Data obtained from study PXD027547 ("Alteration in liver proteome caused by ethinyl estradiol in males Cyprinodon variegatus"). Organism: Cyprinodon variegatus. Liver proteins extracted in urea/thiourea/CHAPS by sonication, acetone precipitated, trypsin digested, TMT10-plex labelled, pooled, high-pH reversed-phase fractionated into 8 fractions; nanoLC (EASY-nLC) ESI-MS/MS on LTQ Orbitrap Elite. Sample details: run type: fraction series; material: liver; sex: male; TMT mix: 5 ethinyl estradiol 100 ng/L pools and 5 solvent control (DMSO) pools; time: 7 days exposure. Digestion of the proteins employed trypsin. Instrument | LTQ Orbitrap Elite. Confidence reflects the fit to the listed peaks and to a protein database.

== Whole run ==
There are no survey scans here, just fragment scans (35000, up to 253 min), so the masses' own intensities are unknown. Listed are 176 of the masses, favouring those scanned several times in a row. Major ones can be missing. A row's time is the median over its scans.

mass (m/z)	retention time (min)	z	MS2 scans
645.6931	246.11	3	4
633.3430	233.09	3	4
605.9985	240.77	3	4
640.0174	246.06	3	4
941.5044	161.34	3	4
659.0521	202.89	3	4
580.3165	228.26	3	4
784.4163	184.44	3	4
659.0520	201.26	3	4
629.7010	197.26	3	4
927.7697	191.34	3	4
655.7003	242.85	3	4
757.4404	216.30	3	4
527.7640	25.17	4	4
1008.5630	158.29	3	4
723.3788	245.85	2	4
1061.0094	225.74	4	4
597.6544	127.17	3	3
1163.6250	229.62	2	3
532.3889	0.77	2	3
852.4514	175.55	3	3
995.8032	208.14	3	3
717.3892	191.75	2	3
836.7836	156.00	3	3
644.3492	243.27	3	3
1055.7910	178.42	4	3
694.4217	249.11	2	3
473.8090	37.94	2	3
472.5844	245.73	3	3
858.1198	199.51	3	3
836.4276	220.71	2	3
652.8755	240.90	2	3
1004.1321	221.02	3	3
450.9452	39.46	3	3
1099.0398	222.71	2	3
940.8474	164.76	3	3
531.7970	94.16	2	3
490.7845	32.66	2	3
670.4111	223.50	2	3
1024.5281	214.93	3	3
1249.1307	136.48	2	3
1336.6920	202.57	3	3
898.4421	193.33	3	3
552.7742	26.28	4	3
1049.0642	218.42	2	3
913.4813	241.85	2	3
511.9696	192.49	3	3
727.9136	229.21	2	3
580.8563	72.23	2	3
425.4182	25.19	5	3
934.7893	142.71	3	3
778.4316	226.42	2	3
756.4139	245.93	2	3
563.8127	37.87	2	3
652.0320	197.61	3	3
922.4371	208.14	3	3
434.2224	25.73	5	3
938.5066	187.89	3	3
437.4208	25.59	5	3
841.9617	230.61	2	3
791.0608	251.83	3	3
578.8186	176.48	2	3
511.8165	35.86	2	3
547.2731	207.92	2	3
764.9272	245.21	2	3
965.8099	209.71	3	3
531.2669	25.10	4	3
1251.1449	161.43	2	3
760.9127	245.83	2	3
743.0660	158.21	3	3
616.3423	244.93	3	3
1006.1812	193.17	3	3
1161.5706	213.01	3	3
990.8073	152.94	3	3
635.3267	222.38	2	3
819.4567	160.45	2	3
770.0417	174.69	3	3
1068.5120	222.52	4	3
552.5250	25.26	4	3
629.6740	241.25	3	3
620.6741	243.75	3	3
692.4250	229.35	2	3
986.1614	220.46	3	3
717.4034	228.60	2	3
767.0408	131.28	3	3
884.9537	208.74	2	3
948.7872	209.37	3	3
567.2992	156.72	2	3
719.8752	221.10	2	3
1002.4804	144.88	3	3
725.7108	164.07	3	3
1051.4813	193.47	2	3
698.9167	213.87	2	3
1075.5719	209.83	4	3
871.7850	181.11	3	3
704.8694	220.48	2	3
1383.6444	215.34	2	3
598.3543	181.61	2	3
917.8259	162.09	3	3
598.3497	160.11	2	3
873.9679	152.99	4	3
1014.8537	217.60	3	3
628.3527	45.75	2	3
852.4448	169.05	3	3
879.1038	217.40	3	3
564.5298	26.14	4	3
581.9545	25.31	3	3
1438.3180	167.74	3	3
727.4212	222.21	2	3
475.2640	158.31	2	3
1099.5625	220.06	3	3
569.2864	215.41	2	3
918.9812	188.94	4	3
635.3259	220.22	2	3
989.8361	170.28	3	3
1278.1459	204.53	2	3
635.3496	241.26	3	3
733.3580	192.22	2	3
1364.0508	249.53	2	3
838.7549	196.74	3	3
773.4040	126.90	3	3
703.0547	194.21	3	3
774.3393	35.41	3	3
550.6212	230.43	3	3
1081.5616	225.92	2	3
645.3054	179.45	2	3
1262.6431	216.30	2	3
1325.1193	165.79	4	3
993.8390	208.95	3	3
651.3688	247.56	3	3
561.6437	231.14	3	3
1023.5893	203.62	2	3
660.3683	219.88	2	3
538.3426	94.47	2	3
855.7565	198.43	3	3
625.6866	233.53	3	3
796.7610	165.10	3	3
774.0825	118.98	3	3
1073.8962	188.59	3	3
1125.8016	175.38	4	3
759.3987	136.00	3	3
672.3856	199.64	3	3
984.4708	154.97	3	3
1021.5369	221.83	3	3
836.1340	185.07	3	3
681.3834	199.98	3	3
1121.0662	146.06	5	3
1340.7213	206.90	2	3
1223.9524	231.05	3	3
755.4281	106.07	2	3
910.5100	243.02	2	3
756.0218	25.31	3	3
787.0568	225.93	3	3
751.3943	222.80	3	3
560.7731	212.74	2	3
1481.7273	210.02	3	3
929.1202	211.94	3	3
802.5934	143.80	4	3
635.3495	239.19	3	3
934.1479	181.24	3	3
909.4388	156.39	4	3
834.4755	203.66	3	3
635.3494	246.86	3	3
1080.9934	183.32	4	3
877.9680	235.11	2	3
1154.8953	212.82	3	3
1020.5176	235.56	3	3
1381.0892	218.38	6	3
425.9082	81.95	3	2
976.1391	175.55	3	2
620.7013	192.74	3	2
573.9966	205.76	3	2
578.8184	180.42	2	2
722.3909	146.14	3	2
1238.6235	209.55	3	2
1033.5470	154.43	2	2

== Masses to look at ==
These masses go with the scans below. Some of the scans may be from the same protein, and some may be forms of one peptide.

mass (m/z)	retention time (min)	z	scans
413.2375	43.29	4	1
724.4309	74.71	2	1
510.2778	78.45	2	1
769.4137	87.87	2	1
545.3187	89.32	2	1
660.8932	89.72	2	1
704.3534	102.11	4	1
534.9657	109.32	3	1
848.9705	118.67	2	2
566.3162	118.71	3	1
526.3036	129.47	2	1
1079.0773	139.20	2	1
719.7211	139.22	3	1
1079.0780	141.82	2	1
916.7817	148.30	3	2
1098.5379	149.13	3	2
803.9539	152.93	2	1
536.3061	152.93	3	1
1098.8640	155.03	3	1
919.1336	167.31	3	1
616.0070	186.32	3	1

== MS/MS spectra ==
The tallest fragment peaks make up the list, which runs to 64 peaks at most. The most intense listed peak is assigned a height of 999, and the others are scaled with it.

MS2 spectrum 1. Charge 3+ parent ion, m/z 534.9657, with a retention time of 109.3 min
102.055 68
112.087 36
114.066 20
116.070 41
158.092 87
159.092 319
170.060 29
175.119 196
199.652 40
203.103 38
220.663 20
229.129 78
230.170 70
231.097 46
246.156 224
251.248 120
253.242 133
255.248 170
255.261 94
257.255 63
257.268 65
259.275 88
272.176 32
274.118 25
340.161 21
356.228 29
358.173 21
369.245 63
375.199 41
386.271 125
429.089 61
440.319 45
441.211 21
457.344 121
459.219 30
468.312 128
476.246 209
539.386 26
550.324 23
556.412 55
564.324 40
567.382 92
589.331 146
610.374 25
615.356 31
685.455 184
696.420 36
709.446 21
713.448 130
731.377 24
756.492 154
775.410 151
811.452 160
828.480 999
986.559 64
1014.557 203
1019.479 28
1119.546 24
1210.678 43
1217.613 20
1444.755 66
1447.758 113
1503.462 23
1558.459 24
Peptide call: [+229.1629]-RVVEDWLTEAR - secure, 99%
Protein: MICOS complex subunit MIC60 (A0A3Q2DCU4)
Ion assignments: 175.119 (y1) | 246.156 (y2) | 375.199 (y3) | 476.246 (y4) | 589.331 (y5) | 775.410 (y6) | 1019.479 (y8) | 1217.613 (y10) | 386.271 (b1) | 713.448 (b4) | 828.480 (b5) | 1014.557 (b6) | 564.324 (b7++) | 158.092 (y1-NH3) | 229.129 (y2-NH3) | 358.173 (y3-NH3) | 459.219 (y4-NH3) | 468.312 (b2-NH3) | 567.382 (b3-NH3) | 696.420 (b4-NH3) | 811.452 (b5-NH3) | 1210.678 (b8-H2O) | 457.344 (a2) | 556.412 (a3) | 685.455 (a4) | 986.559 (a6) | 203.103 (internal-TE-CO) | 231.097 (internal-TE) | 102.055 (imm E) | 112.087 (imm R-NH3) | 159.092 (imm W) | 230.170 (intact tag)

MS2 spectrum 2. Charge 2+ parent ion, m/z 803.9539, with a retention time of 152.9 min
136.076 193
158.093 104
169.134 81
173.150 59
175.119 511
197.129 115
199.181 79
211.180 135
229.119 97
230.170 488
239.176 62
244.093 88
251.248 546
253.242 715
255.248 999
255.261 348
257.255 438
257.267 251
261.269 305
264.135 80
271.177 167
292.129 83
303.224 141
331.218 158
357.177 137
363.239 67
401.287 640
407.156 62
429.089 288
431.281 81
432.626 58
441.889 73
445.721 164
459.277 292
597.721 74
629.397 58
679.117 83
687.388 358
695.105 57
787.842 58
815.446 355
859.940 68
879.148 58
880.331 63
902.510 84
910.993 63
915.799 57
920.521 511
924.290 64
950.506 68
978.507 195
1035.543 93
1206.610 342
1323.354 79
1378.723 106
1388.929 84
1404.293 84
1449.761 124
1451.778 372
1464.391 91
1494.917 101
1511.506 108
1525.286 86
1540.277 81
Peptide call: [+229.1629]-TQIDQYIDLIR - secure, 99%
Protein: Reticulon (A0A3Q2D1H2)
Ion assignments: 175.119 (y1) | 401.287 (y3) | 629.397 (y5) | 920.521 (y7) | 1035.543 (y8) | 331.218 (b1) | 459.277 (b2) | 687.388 (b4) | 815.446 (b5) | 978.507 (b6) | 1206.610 (b8) | 158.093 (y1-NH3) | 271.177 (y2-NH3) | 902.510 (y7-H2O) | 303.224 (a1) | 431.281 (a2) | 357.177 (internal-QID) | 407.156 (internal-DQY) | 136.076 (imm Y) | 230.170 (intact tag)

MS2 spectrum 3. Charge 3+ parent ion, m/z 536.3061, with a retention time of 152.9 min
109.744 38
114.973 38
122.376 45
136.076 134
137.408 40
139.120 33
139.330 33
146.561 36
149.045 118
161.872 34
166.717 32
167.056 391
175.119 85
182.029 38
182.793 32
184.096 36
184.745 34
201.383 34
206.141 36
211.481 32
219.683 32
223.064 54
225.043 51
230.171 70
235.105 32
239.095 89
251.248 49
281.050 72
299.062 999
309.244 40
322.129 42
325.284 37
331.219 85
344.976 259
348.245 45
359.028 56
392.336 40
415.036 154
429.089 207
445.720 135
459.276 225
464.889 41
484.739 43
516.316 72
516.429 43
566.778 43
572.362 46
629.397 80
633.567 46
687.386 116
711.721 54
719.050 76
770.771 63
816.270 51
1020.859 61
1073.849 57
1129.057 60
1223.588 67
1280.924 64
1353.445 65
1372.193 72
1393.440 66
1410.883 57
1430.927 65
Same neutral mass as scan 2, at another charge and at about the same time. Shared peaks include scan 2's b1, b2, b4, y1 and y5.
Peptide call: [+229.1629]-TQIDQYIDLIR - secure, 99%
Protein: Reticulon (A0A3Q2D1H2)
Ion assignments: 175.119 (y1) | 516.316 (y4) | 629.397 (y5) | 331.219 (b1) | 459.276 (b2) | 572.362 (b3) | 687.386 (b4) | 136.076 (imm Y) | 230.171 (intact tag)

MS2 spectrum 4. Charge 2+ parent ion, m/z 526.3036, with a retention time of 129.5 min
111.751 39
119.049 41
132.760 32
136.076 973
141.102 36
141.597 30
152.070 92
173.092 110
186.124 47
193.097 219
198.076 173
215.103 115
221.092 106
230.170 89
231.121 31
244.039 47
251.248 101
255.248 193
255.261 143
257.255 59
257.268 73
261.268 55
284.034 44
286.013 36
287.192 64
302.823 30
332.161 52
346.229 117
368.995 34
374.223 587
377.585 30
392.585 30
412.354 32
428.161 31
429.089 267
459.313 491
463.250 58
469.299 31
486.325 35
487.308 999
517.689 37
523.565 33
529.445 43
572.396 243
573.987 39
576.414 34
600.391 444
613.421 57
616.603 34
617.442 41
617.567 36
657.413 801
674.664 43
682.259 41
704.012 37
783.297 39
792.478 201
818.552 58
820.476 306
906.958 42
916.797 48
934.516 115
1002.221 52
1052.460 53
Peptide call: [+229.1629]-GSLIGYNV - secure, 99%
Protein: ATP synthase subunit g (A0A3Q2G031)
Ion assignments: 287.192 (b1) | 374.223 (b2) | 487.308 (b3) | 600.391 (b4) | 657.413 (b5) | 820.476 (b6) | 934.516 (b7) | 215.103 (y2-NH3) | 469.299 (b3-H2O) | 346.229 (a2) | 459.313 (a3) | 572.396 (a4) | 792.478 (a6) | 193.097 (internal-GY-CO) | 221.092 (internal-GY) | 136.076 (imm Y) | 230.170 (intact tag)

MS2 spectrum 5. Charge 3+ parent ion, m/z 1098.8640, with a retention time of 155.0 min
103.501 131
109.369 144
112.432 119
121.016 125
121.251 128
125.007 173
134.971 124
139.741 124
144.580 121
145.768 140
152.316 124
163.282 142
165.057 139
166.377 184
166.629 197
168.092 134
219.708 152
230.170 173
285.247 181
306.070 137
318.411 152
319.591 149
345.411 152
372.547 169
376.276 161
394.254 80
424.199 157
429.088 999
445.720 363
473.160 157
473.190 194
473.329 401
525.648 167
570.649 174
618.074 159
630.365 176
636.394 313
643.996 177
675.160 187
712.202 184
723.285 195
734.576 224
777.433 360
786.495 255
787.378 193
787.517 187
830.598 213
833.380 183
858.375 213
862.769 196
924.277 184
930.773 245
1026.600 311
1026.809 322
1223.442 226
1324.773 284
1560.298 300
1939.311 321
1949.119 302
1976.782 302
Peptide call: [+229.1629]-LTEGFWNPGEPN[+0.9840]NVNNEDC[+57.0215]AAVYPK[+229.1629] - outside chance, 10%; else [+229.1629]-LTEGFWNPGEPNNVNN[+0.9840]EDC[+57.0215]AAVYPK[+229.1629] - outside chance, 10%; else [+229.1629]-LTEGFWN[+0.9840]PGEPNNVNNEDC[+57.0215]AAVYPK[+229.1629] - outside chance, 10%; else [+229.1629]-LTEGFWNPGEPNNVN[+0.9840]NEDC[+57.0215]AAVYPK[+229.1629] - outside chance, 10%; else something else - uncertain, 60%
Protein: CD209 antigen-like protein A (A0A3Q2G6W0), if the peptide is right
Ion assignments (top candidate): 376.276 (y1) | 473.329 (y2) | 636.394 (y3) | 630.365 (b4) | 777.433 (b5) | 230.170 (intact tag)

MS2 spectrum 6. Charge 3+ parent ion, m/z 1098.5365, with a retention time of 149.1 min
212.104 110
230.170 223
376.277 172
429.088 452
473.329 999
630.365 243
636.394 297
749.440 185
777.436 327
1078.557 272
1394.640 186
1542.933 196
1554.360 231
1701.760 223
Peptide call: [+229.1629]-LTEGFWNPGEPNNVNNEDC[+57.0215]AAVYPK[+229.1629] - uncertain, 60%; else something else - uncertain, 40%
Protein: CD209 antigen-like protein A (A0A3Q2G6W0), if the peptide is right
Ion assignments: 376.277 (y1) | 473.329 (y2) | 636.394 (y3) | 630.365 (b4) | 777.436 (b5) | 749.440 (a5) | 212.104 (internal-NP) | 230.170 (intact tag)

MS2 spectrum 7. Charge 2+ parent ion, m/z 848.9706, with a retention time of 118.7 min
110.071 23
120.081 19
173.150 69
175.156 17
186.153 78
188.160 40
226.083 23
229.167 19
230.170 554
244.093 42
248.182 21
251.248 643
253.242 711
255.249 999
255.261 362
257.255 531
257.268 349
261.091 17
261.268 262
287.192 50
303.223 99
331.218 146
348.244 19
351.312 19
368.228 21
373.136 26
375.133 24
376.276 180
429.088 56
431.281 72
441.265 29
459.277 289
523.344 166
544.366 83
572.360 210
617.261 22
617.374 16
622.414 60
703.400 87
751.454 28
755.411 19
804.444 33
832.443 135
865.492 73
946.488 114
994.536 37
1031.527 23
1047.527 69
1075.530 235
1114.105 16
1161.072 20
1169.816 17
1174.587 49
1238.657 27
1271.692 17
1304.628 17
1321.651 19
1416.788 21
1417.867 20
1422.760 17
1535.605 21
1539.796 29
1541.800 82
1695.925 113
Peptide call: [+229.1629]-TQLMENEVFK[+229.1629] - secure, 99%
Protein: Microsomal glutathione S-transferase 1 (A0A3Q2FFE9)
Ion assignments: 376.276 (y1) | 523.344 (y2) | 622.414 (y3) | 751.454 (y4) | 865.492 (y5) | 994.536 (y6) | 1238.657 (y8) | 331.218 (b1) | 459.277 (b2) | 572.360 (b3) | 703.400 (b4) | 832.443 (b5) | 946.488 (b6) | 1075.530 (b7) | 1174.587 (b8) | 1321.651 (b9) | 441.265 (b2-H2O) | 1304.628 (b9-NH3) | 303.223 (a1) | 431.281 (a2) | 544.366 (a3) | 804.444 (a5) | 1047.527 (a7) | 373.136 (internal-ENE) | 375.133 (internal-MEN) | 120.081 (imm F) | 230.170 (intact tag)

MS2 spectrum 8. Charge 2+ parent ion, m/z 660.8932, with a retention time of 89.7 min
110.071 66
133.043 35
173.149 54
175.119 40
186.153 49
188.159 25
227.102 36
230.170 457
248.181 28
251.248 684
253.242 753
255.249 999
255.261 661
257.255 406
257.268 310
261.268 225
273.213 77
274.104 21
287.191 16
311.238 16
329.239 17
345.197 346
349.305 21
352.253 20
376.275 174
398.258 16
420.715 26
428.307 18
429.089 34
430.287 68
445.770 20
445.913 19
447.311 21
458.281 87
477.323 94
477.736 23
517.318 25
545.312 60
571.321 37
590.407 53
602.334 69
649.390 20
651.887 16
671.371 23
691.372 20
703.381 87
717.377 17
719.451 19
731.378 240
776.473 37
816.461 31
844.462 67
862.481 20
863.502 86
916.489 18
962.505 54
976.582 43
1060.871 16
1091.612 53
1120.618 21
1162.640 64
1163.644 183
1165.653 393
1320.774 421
Peptide call: [+229.1629]-DISGEITK[+229.1629] - secure, 99%
Protein: CD209 antigen-like protein A (A0A3Q2G6W0)
Ion assignments: 376.275 (y1) | 477.323 (y2) | 590.407 (y3) | 719.451 (y4) | 776.473 (y5) | 863.502 (y6) | 976.582 (y7) | 345.197 (b1) | 458.281 (b2) | 545.312 (b3) | 602.334 (b4) | 731.378 (b5) | 844.462 (b6) | 430.287 (a2) | 517.318 (a3) | 703.381 (a5) | 816.461 (a6) | 651.887 (precursor-H2O++) | 1320.774 (precursor) | 230.170 (intact tag)

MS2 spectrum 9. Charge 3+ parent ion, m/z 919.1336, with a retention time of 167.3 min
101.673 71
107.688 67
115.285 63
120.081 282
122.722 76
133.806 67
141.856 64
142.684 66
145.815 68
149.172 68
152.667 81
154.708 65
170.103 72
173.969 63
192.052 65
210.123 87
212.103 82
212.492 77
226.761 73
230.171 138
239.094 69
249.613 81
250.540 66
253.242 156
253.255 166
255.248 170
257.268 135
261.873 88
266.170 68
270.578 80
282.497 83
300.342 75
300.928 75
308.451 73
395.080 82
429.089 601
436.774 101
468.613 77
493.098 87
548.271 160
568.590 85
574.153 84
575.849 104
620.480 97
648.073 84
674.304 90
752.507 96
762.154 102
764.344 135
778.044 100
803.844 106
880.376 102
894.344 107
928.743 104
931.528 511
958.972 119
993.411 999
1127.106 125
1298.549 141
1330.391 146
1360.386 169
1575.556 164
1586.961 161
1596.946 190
Peptide call: [+229.1629]-ASC[+57.0215]TDNDFASALASALPEESLK[+229.1629] - uncertain, 60%; else something else - uncertain, 40%
Protein: MICOS complex subunit MIC60 (A0A3Q2DCU4), if the peptide is right
Ion assignments: 931.528 (y6) | 548.271 (b3) | 764.344 (b5) | 993.411 (b7) | 1298.549 (b10) | 120.081 (imm F) | 230.171 (intact tag)

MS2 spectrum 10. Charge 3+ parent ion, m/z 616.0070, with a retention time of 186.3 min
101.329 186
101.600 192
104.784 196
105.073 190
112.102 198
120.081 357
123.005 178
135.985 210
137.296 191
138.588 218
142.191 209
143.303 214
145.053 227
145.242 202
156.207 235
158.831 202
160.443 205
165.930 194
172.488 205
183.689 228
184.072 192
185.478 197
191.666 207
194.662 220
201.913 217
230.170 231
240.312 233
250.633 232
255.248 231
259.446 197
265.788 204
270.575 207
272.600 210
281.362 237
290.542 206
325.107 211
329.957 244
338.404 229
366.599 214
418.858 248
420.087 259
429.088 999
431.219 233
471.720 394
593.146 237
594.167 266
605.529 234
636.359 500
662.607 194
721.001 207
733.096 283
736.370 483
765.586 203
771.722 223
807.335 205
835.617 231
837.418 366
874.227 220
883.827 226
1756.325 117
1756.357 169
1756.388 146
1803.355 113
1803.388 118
Peptide call: [+229.1629]-DYIDTFLIEMK[+229.1629] - probable, 90%
Protein: Cytochrome P450, family 2, subfamily N, polypeptide 13 (A0A3Q2CA26)
Ion assignments: 636.359 (y3) | 736.370 (b4) | 837.418 (b5) | 120.081 (imm F) | 230.170 (intact tag)

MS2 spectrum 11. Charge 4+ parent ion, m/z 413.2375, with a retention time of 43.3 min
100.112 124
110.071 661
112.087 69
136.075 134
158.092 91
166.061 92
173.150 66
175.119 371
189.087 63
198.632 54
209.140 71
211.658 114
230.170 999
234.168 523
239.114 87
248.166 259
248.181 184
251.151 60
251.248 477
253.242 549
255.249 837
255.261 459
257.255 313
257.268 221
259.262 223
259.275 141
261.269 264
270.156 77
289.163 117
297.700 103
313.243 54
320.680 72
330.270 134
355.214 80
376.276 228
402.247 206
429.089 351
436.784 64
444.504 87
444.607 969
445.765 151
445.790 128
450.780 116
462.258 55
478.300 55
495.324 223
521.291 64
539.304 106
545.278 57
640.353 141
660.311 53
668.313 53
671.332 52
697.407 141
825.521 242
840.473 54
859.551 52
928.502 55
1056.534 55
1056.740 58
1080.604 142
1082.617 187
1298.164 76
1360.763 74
Peptide call: [+229.1629]-KHVDTSLTHINR - uncertain, 55%; else K[+229.1629]HVDTSLTHINR - uncertain, 40%
Protein: Reticulon (A0A3Q2D1H2)
Ion assignments (top candidate): 175.119 (y1) | 289.163 (y2) | 402.247 (y3) | 539.304 (y4) | 270.156 (y4++) | 640.353 (y5) | 320.680 (y5++) | 840.473 (y7) | 1056.534 (y9) | 495.324 (b2) | 248.166 (b2++) | 297.700 (b3++) | 355.214 (b4++) | 158.092 (y1-NH3) | 521.291 (y4-H2O) | 462.258 (y8-H2O++) | 478.300 (b2-NH3) | 330.270 (a1) | 110.071 (imm H) | 112.087 (imm R-NH3) | 230.170 (intact tag)

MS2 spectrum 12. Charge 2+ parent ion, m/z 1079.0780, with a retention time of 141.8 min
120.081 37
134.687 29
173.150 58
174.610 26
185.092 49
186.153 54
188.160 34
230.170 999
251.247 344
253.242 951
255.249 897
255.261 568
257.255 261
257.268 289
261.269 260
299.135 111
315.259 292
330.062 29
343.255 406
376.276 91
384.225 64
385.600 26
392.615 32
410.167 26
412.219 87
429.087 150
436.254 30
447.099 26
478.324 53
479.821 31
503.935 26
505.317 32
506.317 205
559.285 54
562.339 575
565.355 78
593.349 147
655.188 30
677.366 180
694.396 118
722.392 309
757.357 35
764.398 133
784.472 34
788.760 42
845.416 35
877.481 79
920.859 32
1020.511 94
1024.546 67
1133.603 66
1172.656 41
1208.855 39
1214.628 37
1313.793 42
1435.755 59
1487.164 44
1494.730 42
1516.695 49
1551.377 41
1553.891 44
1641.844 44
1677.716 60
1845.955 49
Peptide call: [+229.1629]-LYSEPSGGIFLSN[+0.9840]GEK[+229.1629] - secure, 99%
Protein: Cytochrome P450, family 2, subfamily N, polypeptide 13 (A0A3Q2CA26)
Ion assignments: 376.276 (y1) | 505.317 (y2) | 562.339 (y3) | 677.366 (y4) | 764.398 (y5) | 877.481 (y6) | 1024.546 (y7) | 1435.755 (y12) | 343.255 (b1) | 506.317 (b2) | 593.349 (b3) | 722.392 (b4) | 1020.511 (b8) | 1133.603 (b9) | 315.259 (a1) | 478.324 (a2) | 565.355 (a3) | 694.396 (a4) | 299.135 (internal-PSGG) | 412.219 (internal-PSGGI) | 559.285 (internal-PSGGIF) | 120.081 (imm F) | 230.170 (intact tag)

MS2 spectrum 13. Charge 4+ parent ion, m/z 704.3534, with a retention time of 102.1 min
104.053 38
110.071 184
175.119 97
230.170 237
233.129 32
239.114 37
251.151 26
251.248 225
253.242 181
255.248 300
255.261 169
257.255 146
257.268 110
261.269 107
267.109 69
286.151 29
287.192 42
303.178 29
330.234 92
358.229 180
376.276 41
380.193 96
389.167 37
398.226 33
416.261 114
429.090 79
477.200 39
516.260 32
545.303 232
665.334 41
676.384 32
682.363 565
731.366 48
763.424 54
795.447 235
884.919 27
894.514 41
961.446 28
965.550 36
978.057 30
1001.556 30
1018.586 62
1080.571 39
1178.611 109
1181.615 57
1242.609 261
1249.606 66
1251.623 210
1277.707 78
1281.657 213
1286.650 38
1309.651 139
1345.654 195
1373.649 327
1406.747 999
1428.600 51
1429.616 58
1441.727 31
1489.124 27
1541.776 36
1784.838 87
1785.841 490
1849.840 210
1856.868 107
Peptide call: [+229.1629]-QPSM[+15.9949]ADRPNMPYTDAVIHEIQR - secure, 98%
Protein: Cytochrome P450, family 2, subfamily N, polypeptide 13 (A0A3Q2CA26)
Ion assignments: 175.119 (y1) | 303.178 (y2) | 416.261 (y3) | 545.303 (y4) | 682.363 (y5) | 795.447 (y6) | 398.226 (y6++) | 894.514 (y7) | 965.550 (y8) | 1080.571 (y9) | 358.229 (b1) | 516.260 (b7++) | 1242.609 (b9) | 1373.649 (b10) | 1849.840 (b14) | 286.151 (y2-NH3) | 665.334 (y5-NH3) | 1178.611 (b9-CH4SO) | 1309.651 (b10-CH4SO) | 1785.841 (b14-CH4SO) | 1856.868 (b15-CH4SO) | 330.234 (a1) | 1345.654 (a10) | 380.193 (internal-IHE) | 477.200 (internal-PYTD) | 104.053 (imm M) | 110.071 (imm H) | 230.170 (intact tag)

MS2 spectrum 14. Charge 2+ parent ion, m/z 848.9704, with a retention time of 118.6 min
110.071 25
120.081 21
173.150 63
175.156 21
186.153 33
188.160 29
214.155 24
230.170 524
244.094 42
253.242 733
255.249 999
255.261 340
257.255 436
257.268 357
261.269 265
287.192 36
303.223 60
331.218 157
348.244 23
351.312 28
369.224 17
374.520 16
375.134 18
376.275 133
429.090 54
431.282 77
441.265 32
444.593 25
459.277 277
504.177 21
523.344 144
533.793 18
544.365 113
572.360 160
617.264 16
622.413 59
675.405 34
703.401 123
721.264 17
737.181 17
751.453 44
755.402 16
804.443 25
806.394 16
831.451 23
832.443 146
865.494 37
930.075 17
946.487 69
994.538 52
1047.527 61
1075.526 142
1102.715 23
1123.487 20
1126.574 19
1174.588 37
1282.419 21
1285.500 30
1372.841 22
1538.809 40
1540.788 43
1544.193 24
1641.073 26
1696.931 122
The same precursor as scan 7 and at about the same time. Shared peaks include scan 7's b7, b8, y1, y2, y3, y4, y5 and y6.
Peptide call: [+229.1629]-TQLMENEVFK[+229.1629] - secure, 99%
Protein: Microsomal glutathione S-transferase 1 (A0A3Q2FFE9)
Ion assignments: 376.275 (y1) | 523.344 (y2) | 622.413 (y3) | 751.453 (y4) | 865.494 (y5) | 994.538 (y6) | 331.218 (b1) | 459.277 (b2) | 572.360 (b3) | 703.401 (b4) | 832.443 (b5) | 946.487 (b6) | 1075.526 (b7) | 1174.588 (b8) | 441.265 (b2-H2O) | 303.223 (a1) | 431.282 (a2) | 544.365 (a3) | 675.405 (a4) | 804.443 (a5) | 1047.527 (a7) | 1696.931 (precursor) | 375.134 (internal-MEN) | 504.177 (internal-MENE) | 120.081 (imm F) | 230.170 (intact tag)

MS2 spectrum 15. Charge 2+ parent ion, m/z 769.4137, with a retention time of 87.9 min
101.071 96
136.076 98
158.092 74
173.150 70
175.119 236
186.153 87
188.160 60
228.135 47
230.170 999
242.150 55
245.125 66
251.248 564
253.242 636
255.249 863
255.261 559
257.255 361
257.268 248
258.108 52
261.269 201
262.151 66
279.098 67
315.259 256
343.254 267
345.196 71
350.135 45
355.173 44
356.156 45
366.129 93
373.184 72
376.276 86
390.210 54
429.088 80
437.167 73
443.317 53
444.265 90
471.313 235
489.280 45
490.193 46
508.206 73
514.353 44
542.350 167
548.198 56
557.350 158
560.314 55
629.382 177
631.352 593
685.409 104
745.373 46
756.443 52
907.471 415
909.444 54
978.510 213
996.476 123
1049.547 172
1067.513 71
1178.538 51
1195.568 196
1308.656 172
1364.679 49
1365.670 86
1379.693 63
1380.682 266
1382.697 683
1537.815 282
Peptide call: [+229.1629]-LQASYDAAVQSR - secure, 99%
Protein: CD209 antigen-like protein A (A0A3Q2G6W0)
Ion assignments: 175.119 (y1) | 262.151 (y2) | 390.210 (y3) | 489.280 (y4) | 560.314 (y5) | 631.352 (y6) | 909.444 (y8) | 996.476 (y9) | 1067.513 (y10) | 1195.568 (y11) | 343.254 (b1) | 471.313 (b2) | 542.350 (b3) | 629.382 (b4) | 907.471 (b6) | 978.510 (b7) | 1049.547 (b8) | 158.092 (y1-NH3) | 245.125 (y2-NH3) | 373.184 (y3-NH3) | 1178.538 (y11-NH3) | 315.259 (a1) | 443.317 (a2) | 514.353 (a3) | 1537.815 (precursor) | 242.150 (internal-AAV) | 258.108 (internal-DAA) | 350.135 (internal-YDA) | 366.129 (internal-SYD) | 437.167 (internal-ASYD) | 101.071 (imm Q) | 136.076 (imm Y) | 230.170 (intact tag)

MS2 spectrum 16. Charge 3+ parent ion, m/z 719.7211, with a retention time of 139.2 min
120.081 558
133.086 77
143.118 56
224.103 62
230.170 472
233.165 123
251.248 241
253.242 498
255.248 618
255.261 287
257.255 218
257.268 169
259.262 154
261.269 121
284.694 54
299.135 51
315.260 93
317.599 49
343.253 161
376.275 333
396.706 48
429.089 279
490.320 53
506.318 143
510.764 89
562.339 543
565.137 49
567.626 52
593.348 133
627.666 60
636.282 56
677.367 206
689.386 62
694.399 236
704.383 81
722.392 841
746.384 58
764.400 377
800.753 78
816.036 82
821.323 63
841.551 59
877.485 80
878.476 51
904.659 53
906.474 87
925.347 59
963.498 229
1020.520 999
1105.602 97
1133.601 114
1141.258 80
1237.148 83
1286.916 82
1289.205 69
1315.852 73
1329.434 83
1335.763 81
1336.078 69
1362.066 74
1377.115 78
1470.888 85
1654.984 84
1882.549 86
The same neutral mass as scan 12, in a different charge state, but 3 min earlier. Shared peaks include that scan's b4, b8, b9, y1, y3, y4, y5 and y6.
Peptide call: [+229.1629]-LYSEPSGGIFLSN[+0.9840]GEK[+229.1629] - secure, 99%
Protein: Cytochrome P450, family 2, subfamily N, polypeptide 13 (A0A3Q2CA26)
Ion assignments: 376.275 (y1) | 562.339 (y3) | 677.367 (y4) | 764.400 (y5) | 877.485 (y6) | 343.253 (b1) | 506.318 (b2) | 593.348 (b3) | 722.392 (b4) | 906.474 (b6) | 963.498 (b7) | 1020.520 (b8) | 1133.601 (b9) | 746.384 (y5-H2O) | 704.383 (b4-H2O) | 315.260 (a1) | 694.399 (a4) | 878.476 (a6) | 1105.602 (a9) | 299.135 (internal-PSGG) | 120.081 (imm F) | 230.170 (intact tag)

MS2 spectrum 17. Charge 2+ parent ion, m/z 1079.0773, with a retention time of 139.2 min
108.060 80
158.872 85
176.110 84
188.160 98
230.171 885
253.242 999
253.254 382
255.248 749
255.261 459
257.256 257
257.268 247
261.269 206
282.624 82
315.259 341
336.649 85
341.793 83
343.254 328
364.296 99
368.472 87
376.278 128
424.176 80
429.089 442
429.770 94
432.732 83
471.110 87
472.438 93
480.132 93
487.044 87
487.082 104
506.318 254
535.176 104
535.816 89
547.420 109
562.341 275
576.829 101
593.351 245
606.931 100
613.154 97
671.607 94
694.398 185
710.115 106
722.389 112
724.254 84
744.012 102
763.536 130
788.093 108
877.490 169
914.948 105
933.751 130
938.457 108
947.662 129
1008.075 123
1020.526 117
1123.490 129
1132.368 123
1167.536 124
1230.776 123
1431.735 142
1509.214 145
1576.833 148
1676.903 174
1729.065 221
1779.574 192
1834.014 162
Same precursor as scan 12, but 3 min earlier. Recurring here: that scan's b1, b2, b3, b4, b8, y1, y3 and y6.
Peptide call: [+229.1629]-LYSEPSGGIFLSN[+0.9840]GEK[+229.1629] - uncertain, 55%; else something else - uncertain, 45%
Protein: Cytochrome P450, family 2, subfamily N, polypeptide 13 (A0A3Q2CA26), if the peptide is right
Ion assignments: 376.278 (y1) | 562.341 (y3) | 877.490 (y6) | 343.254 (b1) | 506.318 (b2) | 593.351 (b3) | 722.389 (b4) | 1020.526 (b8) | 315.259 (a1) | 694.398 (a4) | 230.171 (intact tag)

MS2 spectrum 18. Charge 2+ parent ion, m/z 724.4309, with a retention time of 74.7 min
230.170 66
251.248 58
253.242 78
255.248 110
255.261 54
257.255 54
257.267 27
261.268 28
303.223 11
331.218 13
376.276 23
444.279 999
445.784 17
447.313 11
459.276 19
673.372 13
Peptide call: [+229.1629]-TQVN[+0.9840]NTIAK[+229.1629] - favoured, 80%; else something else - outside chance, 20%
Protein: Reticulon (A0A3Q2D1H2), if the peptide is right
Ion assignments: 376.276 (y1) | 447.313 (y2) | 331.218 (b1) | 459.276 (b2) | 673.372 (b4) | 303.223 (a1) | 230.170 (intact tag)

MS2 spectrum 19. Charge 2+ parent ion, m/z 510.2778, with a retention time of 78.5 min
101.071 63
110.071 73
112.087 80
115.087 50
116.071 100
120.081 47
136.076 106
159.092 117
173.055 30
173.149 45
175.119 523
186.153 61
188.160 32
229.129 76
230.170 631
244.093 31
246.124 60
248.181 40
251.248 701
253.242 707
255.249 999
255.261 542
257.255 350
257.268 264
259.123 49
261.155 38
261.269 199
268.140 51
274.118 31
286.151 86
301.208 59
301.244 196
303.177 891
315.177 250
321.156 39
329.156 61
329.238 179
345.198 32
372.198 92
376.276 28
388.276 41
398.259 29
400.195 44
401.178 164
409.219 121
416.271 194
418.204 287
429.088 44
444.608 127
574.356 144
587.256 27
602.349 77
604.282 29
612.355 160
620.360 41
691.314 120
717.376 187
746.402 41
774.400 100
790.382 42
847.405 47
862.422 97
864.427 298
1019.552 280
Peptide call: [+229.1629]-VSWN[+0.9840]GAR - secure, 99%
Protein: CD209 antigen-like protein A (A0A3Q2G6W0)
Ion assignments: 175.119 (y1) | 303.177 (y3) | 418.204 (y4) | 604.282 (y5) | 691.314 (y6) | 329.238 (b1) | 416.271 (b2) | 602.349 (b3) | 717.376 (b4) | 774.400 (b5) | 229.129 (y2-NH3) | 286.151 (y3-NH3) | 400.195 (y4-H2O) | 401.178 (y4-NH3) | 587.256 (y5-NH3) | 398.259 (b2-H2O) | 301.244 (a1) | 388.276 (a2) | 574.356 (a3) | 746.402 (a5) | 1019.552 (precursor) | 244.093 (internal-N[+0.9840]GA) | 112.087 (imm R-NH3) | 159.092 (imm W) | 230.170 (intact tag)

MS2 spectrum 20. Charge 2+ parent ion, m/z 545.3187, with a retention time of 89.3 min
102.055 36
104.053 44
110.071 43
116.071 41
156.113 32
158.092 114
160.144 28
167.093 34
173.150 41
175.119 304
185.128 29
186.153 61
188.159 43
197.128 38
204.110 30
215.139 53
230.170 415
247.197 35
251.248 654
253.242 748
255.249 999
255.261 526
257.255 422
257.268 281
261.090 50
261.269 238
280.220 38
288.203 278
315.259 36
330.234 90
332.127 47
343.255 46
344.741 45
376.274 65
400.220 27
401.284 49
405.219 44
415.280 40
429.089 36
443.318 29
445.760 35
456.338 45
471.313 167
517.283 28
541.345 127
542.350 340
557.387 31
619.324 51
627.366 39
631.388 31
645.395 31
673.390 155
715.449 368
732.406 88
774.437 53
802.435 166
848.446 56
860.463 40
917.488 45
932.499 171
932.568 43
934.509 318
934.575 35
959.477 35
Peptide call: [+229.1629]-QLAMEIR - favoured, 80%; else something else - outside chance, 20%
Protein: CD209 antigen-like protein A (A0A3Q2G6W0), if the peptide is right
Ion assignments: 175.119 (y1) | 288.203 (y2) | 619.324 (y5) | 732.406 (y6) | 471.313 (b2) | 542.350 (b3) | 673.390 (b4) | 802.435 (b5) | 158.092 (y1-NH3) | 400.220 (y3-NH3) | 330.234 (a1) | 443.318 (a2) | 645.395 (a4) | 774.437 (a5) | 332.127 (internal-AME) | 102.055 (imm E) | 104.053 (imm M) | 230.170 (intact tag)

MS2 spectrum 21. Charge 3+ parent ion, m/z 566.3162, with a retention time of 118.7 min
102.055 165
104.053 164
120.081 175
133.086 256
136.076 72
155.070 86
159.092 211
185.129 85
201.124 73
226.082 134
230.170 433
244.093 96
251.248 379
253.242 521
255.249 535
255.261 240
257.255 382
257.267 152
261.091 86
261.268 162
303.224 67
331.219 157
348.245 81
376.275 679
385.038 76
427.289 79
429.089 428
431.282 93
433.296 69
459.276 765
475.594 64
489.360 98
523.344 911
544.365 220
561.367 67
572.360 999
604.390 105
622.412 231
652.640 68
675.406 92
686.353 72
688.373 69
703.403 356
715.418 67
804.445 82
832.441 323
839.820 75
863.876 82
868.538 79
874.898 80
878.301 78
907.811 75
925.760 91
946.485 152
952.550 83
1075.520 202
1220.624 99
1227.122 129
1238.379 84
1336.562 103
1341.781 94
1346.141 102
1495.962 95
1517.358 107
The same neutral mass as scan 7, at another charge and at about the same time. The peaks in common include scan 7's b3, b4, b5, b6, b7, y1, y2 and y3.
Peptide call: [+229.1629]-TQLMENEVFK[+229.1629] - secure, 99%
Protein: Microsomal glutathione S-transferase 1 (A0A3Q2FFE9)
Ion assignments: 376.275 (y1) | 523.344 (y2) | 622.412 (y3) | 331.219 (b1) | 459.276 (b2) | 572.360 (b3) | 703.403 (b4) | 832.441 (b5) | 946.485 (b6) | 1075.520 (b7) | 303.224 (a1) | 431.282 (a2) | 544.365 (a3) | 675.406 (a4) | 804.445 (a5) | 226.082 (internal-EN-H2O) | 244.093 (internal-EN) | 261.091 (internal-ME) | 102.055 (imm E) | 104.053 (imm M) | 120.081 (imm F) | 230.170 (intact tag)

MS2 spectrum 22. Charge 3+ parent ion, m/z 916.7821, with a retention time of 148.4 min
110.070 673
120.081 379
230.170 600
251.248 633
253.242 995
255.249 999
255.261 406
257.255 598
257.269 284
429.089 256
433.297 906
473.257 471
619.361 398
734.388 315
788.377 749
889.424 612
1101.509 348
Peptide call: [+229.1629]-NEWETPDTFNPGHFLDAN[+0.9840]GK[+229.1629] - favoured, 70%; else something else - outside chance, 30%
Protein: Cytochrome P450, family 2, subfamily N, polypeptide 13 (A0A3Q2CA26), if the peptide is right
Ion assignments: 433.297 (y2) | 619.361 (y4) | 734.388 (y5) | 473.257 (b2) | 788.377 (b4) | 889.424 (b5) | 1101.509 (b7) | 110.070 (imm H) | 120.081 (imm F) | 230.170 (intact tag)

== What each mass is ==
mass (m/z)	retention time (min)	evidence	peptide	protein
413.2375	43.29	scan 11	[+229.1629]-KHVDTSLTHINR (site uncertain)	Reticulon (A0A3Q2D1H2)
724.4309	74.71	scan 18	[+229.1629]-TQVN[+0.9840]NTIAK[+229.1629] (uncertain)	Reticulon (A0A3Q2D1H2), if the peptide is right
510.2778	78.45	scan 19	[+229.1629]-VSWN[+0.9840]GAR	CD209 antigen-like protein A (A0A3Q2G6W0)
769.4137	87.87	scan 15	[+229.1629]-LQASYDAAVQSR	CD209 antigen-like protein A (A0A3Q2G6W0)
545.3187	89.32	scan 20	[+229.1629]-QLAMEIR (uncertain)	CD209 antigen-like protein A (A0A3Q2G6W0), if the peptide is right
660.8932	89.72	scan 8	[+229.1629]-DISGEITK[+229.1629]	CD209 antigen-like protein A (A0A3Q2G6W0)
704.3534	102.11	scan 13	[+229.1629]-QPSM[+15.9949]ADRPNMPYTDAVIHEIQR	Cytochrome P450, family 2, subfamily N, polypeptide 13 (A0A3Q2CA26)
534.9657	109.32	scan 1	[+229.1629]-RVVEDWLTEAR	MICOS complex subunit MIC60 (A0A3Q2DCU4)
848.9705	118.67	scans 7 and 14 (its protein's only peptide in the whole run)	[+229.1629]-TQLMENEVFK[+229.1629]	Microsomal glutathione S-transferase 1 (A0A3Q2FFE9) (rests on one peptide)
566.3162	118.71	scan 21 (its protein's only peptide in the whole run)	[+229.1629]-TQLMENEVFK[+229.1629]	Microsomal glutathione S-transferase 1 (A0A3Q2FFE9) (rests on one peptide)
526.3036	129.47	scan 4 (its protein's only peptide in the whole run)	[+229.1629]-GSLIGYNV	ATP synthase subunit g (A0A3Q2G031) (rests on one peptide)
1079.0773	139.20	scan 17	[+229.1629]-LYSEPSGGIFLSN[+0.9840]GEK[+229.1629] (uncertain)	Cytochrome P450, family 2, subfamily N, polypeptide 13 (A0A3Q2CA26), if the peptide is right
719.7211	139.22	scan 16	[+229.1629]-LYSEPSGGIFLSN[+0.9840]GEK[+229.1629]	Cytochrome P450, family 2, subfamily N, polypeptide 13 (A0A3Q2CA26)
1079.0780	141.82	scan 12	[+229.1629]-LYSEPSGGIFLSN[+0.9840]GEK[+229.1629]	Cytochrome P450, family 2, subfamily N, polypeptide 13 (A0A3Q2CA26)
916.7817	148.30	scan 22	[+229.1629]-NEWETPDTFNPGHFLDAN[+0.9840]GK[+229.1629] (uncertain)	Cytochrome P450, family 2, subfamily N, polypeptide 13 (A0A3Q2CA26), if the peptide is right
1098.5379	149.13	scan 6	[+229.1629]-LTEGFWNPGEPNNVNNEDC[+57.0215]AAVYPK[+229.1629] (uncertain)	CD209 antigen-like protein A (A0A3Q2G6W0), if the peptide is right
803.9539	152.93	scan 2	[+229.1629]-TQIDQYIDLIR	Reticulon (A0A3Q2D1H2)
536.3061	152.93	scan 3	[+229.1629]-TQIDQYIDLIR	Reticulon (A0A3Q2D1H2)
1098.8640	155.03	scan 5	[+229.1629]-LTEGFWNPGEPN[+0.9840]NVNNEDC[+57.0215]AAVYPK[+229.1629] (only a guess)	CD209 antigen-like protein A (A0A3Q2G6W0), if the peptide is right
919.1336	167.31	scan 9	[+229.1629]-ASC[+57.0215]TDNDFASALASALPEESLK[+229.1629] (uncertain)	MICOS complex subunit MIC60 (A0A3Q2DCU4), if the peptide is right
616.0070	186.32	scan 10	[+229.1629]-DYIDTFLIEMK[+229.1629]	Cytochrome P450, family 2, subfamily N, polypeptide 13 (A0A3Q2CA26)

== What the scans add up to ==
- Scans 2, 3 and 11: 2 peptides of Reticulon (A0A3Q2D1H2). These scans cover residues 114-125 and 184-194 of its 218 residues. Scan 18 may belong here too.
- Scans 8, 15 and 19: 3 peptides of CD209 antigen-like protein A (A0A3Q2G6W0). These scans cover residues 85-104 and 186-192 of its 306 residues. Scans 5, 6 and 20 may belong here too.
- Scans 10, 12, 13 and 16: 3 peptides of Cytochrome P450, family 2, subfamily N, polypeptide 13 (A0A3Q2CA26). These scans cover residues 114-129, 272-282 and 345-366 of its 497 residues. Scans 17 and 22 may belong here too.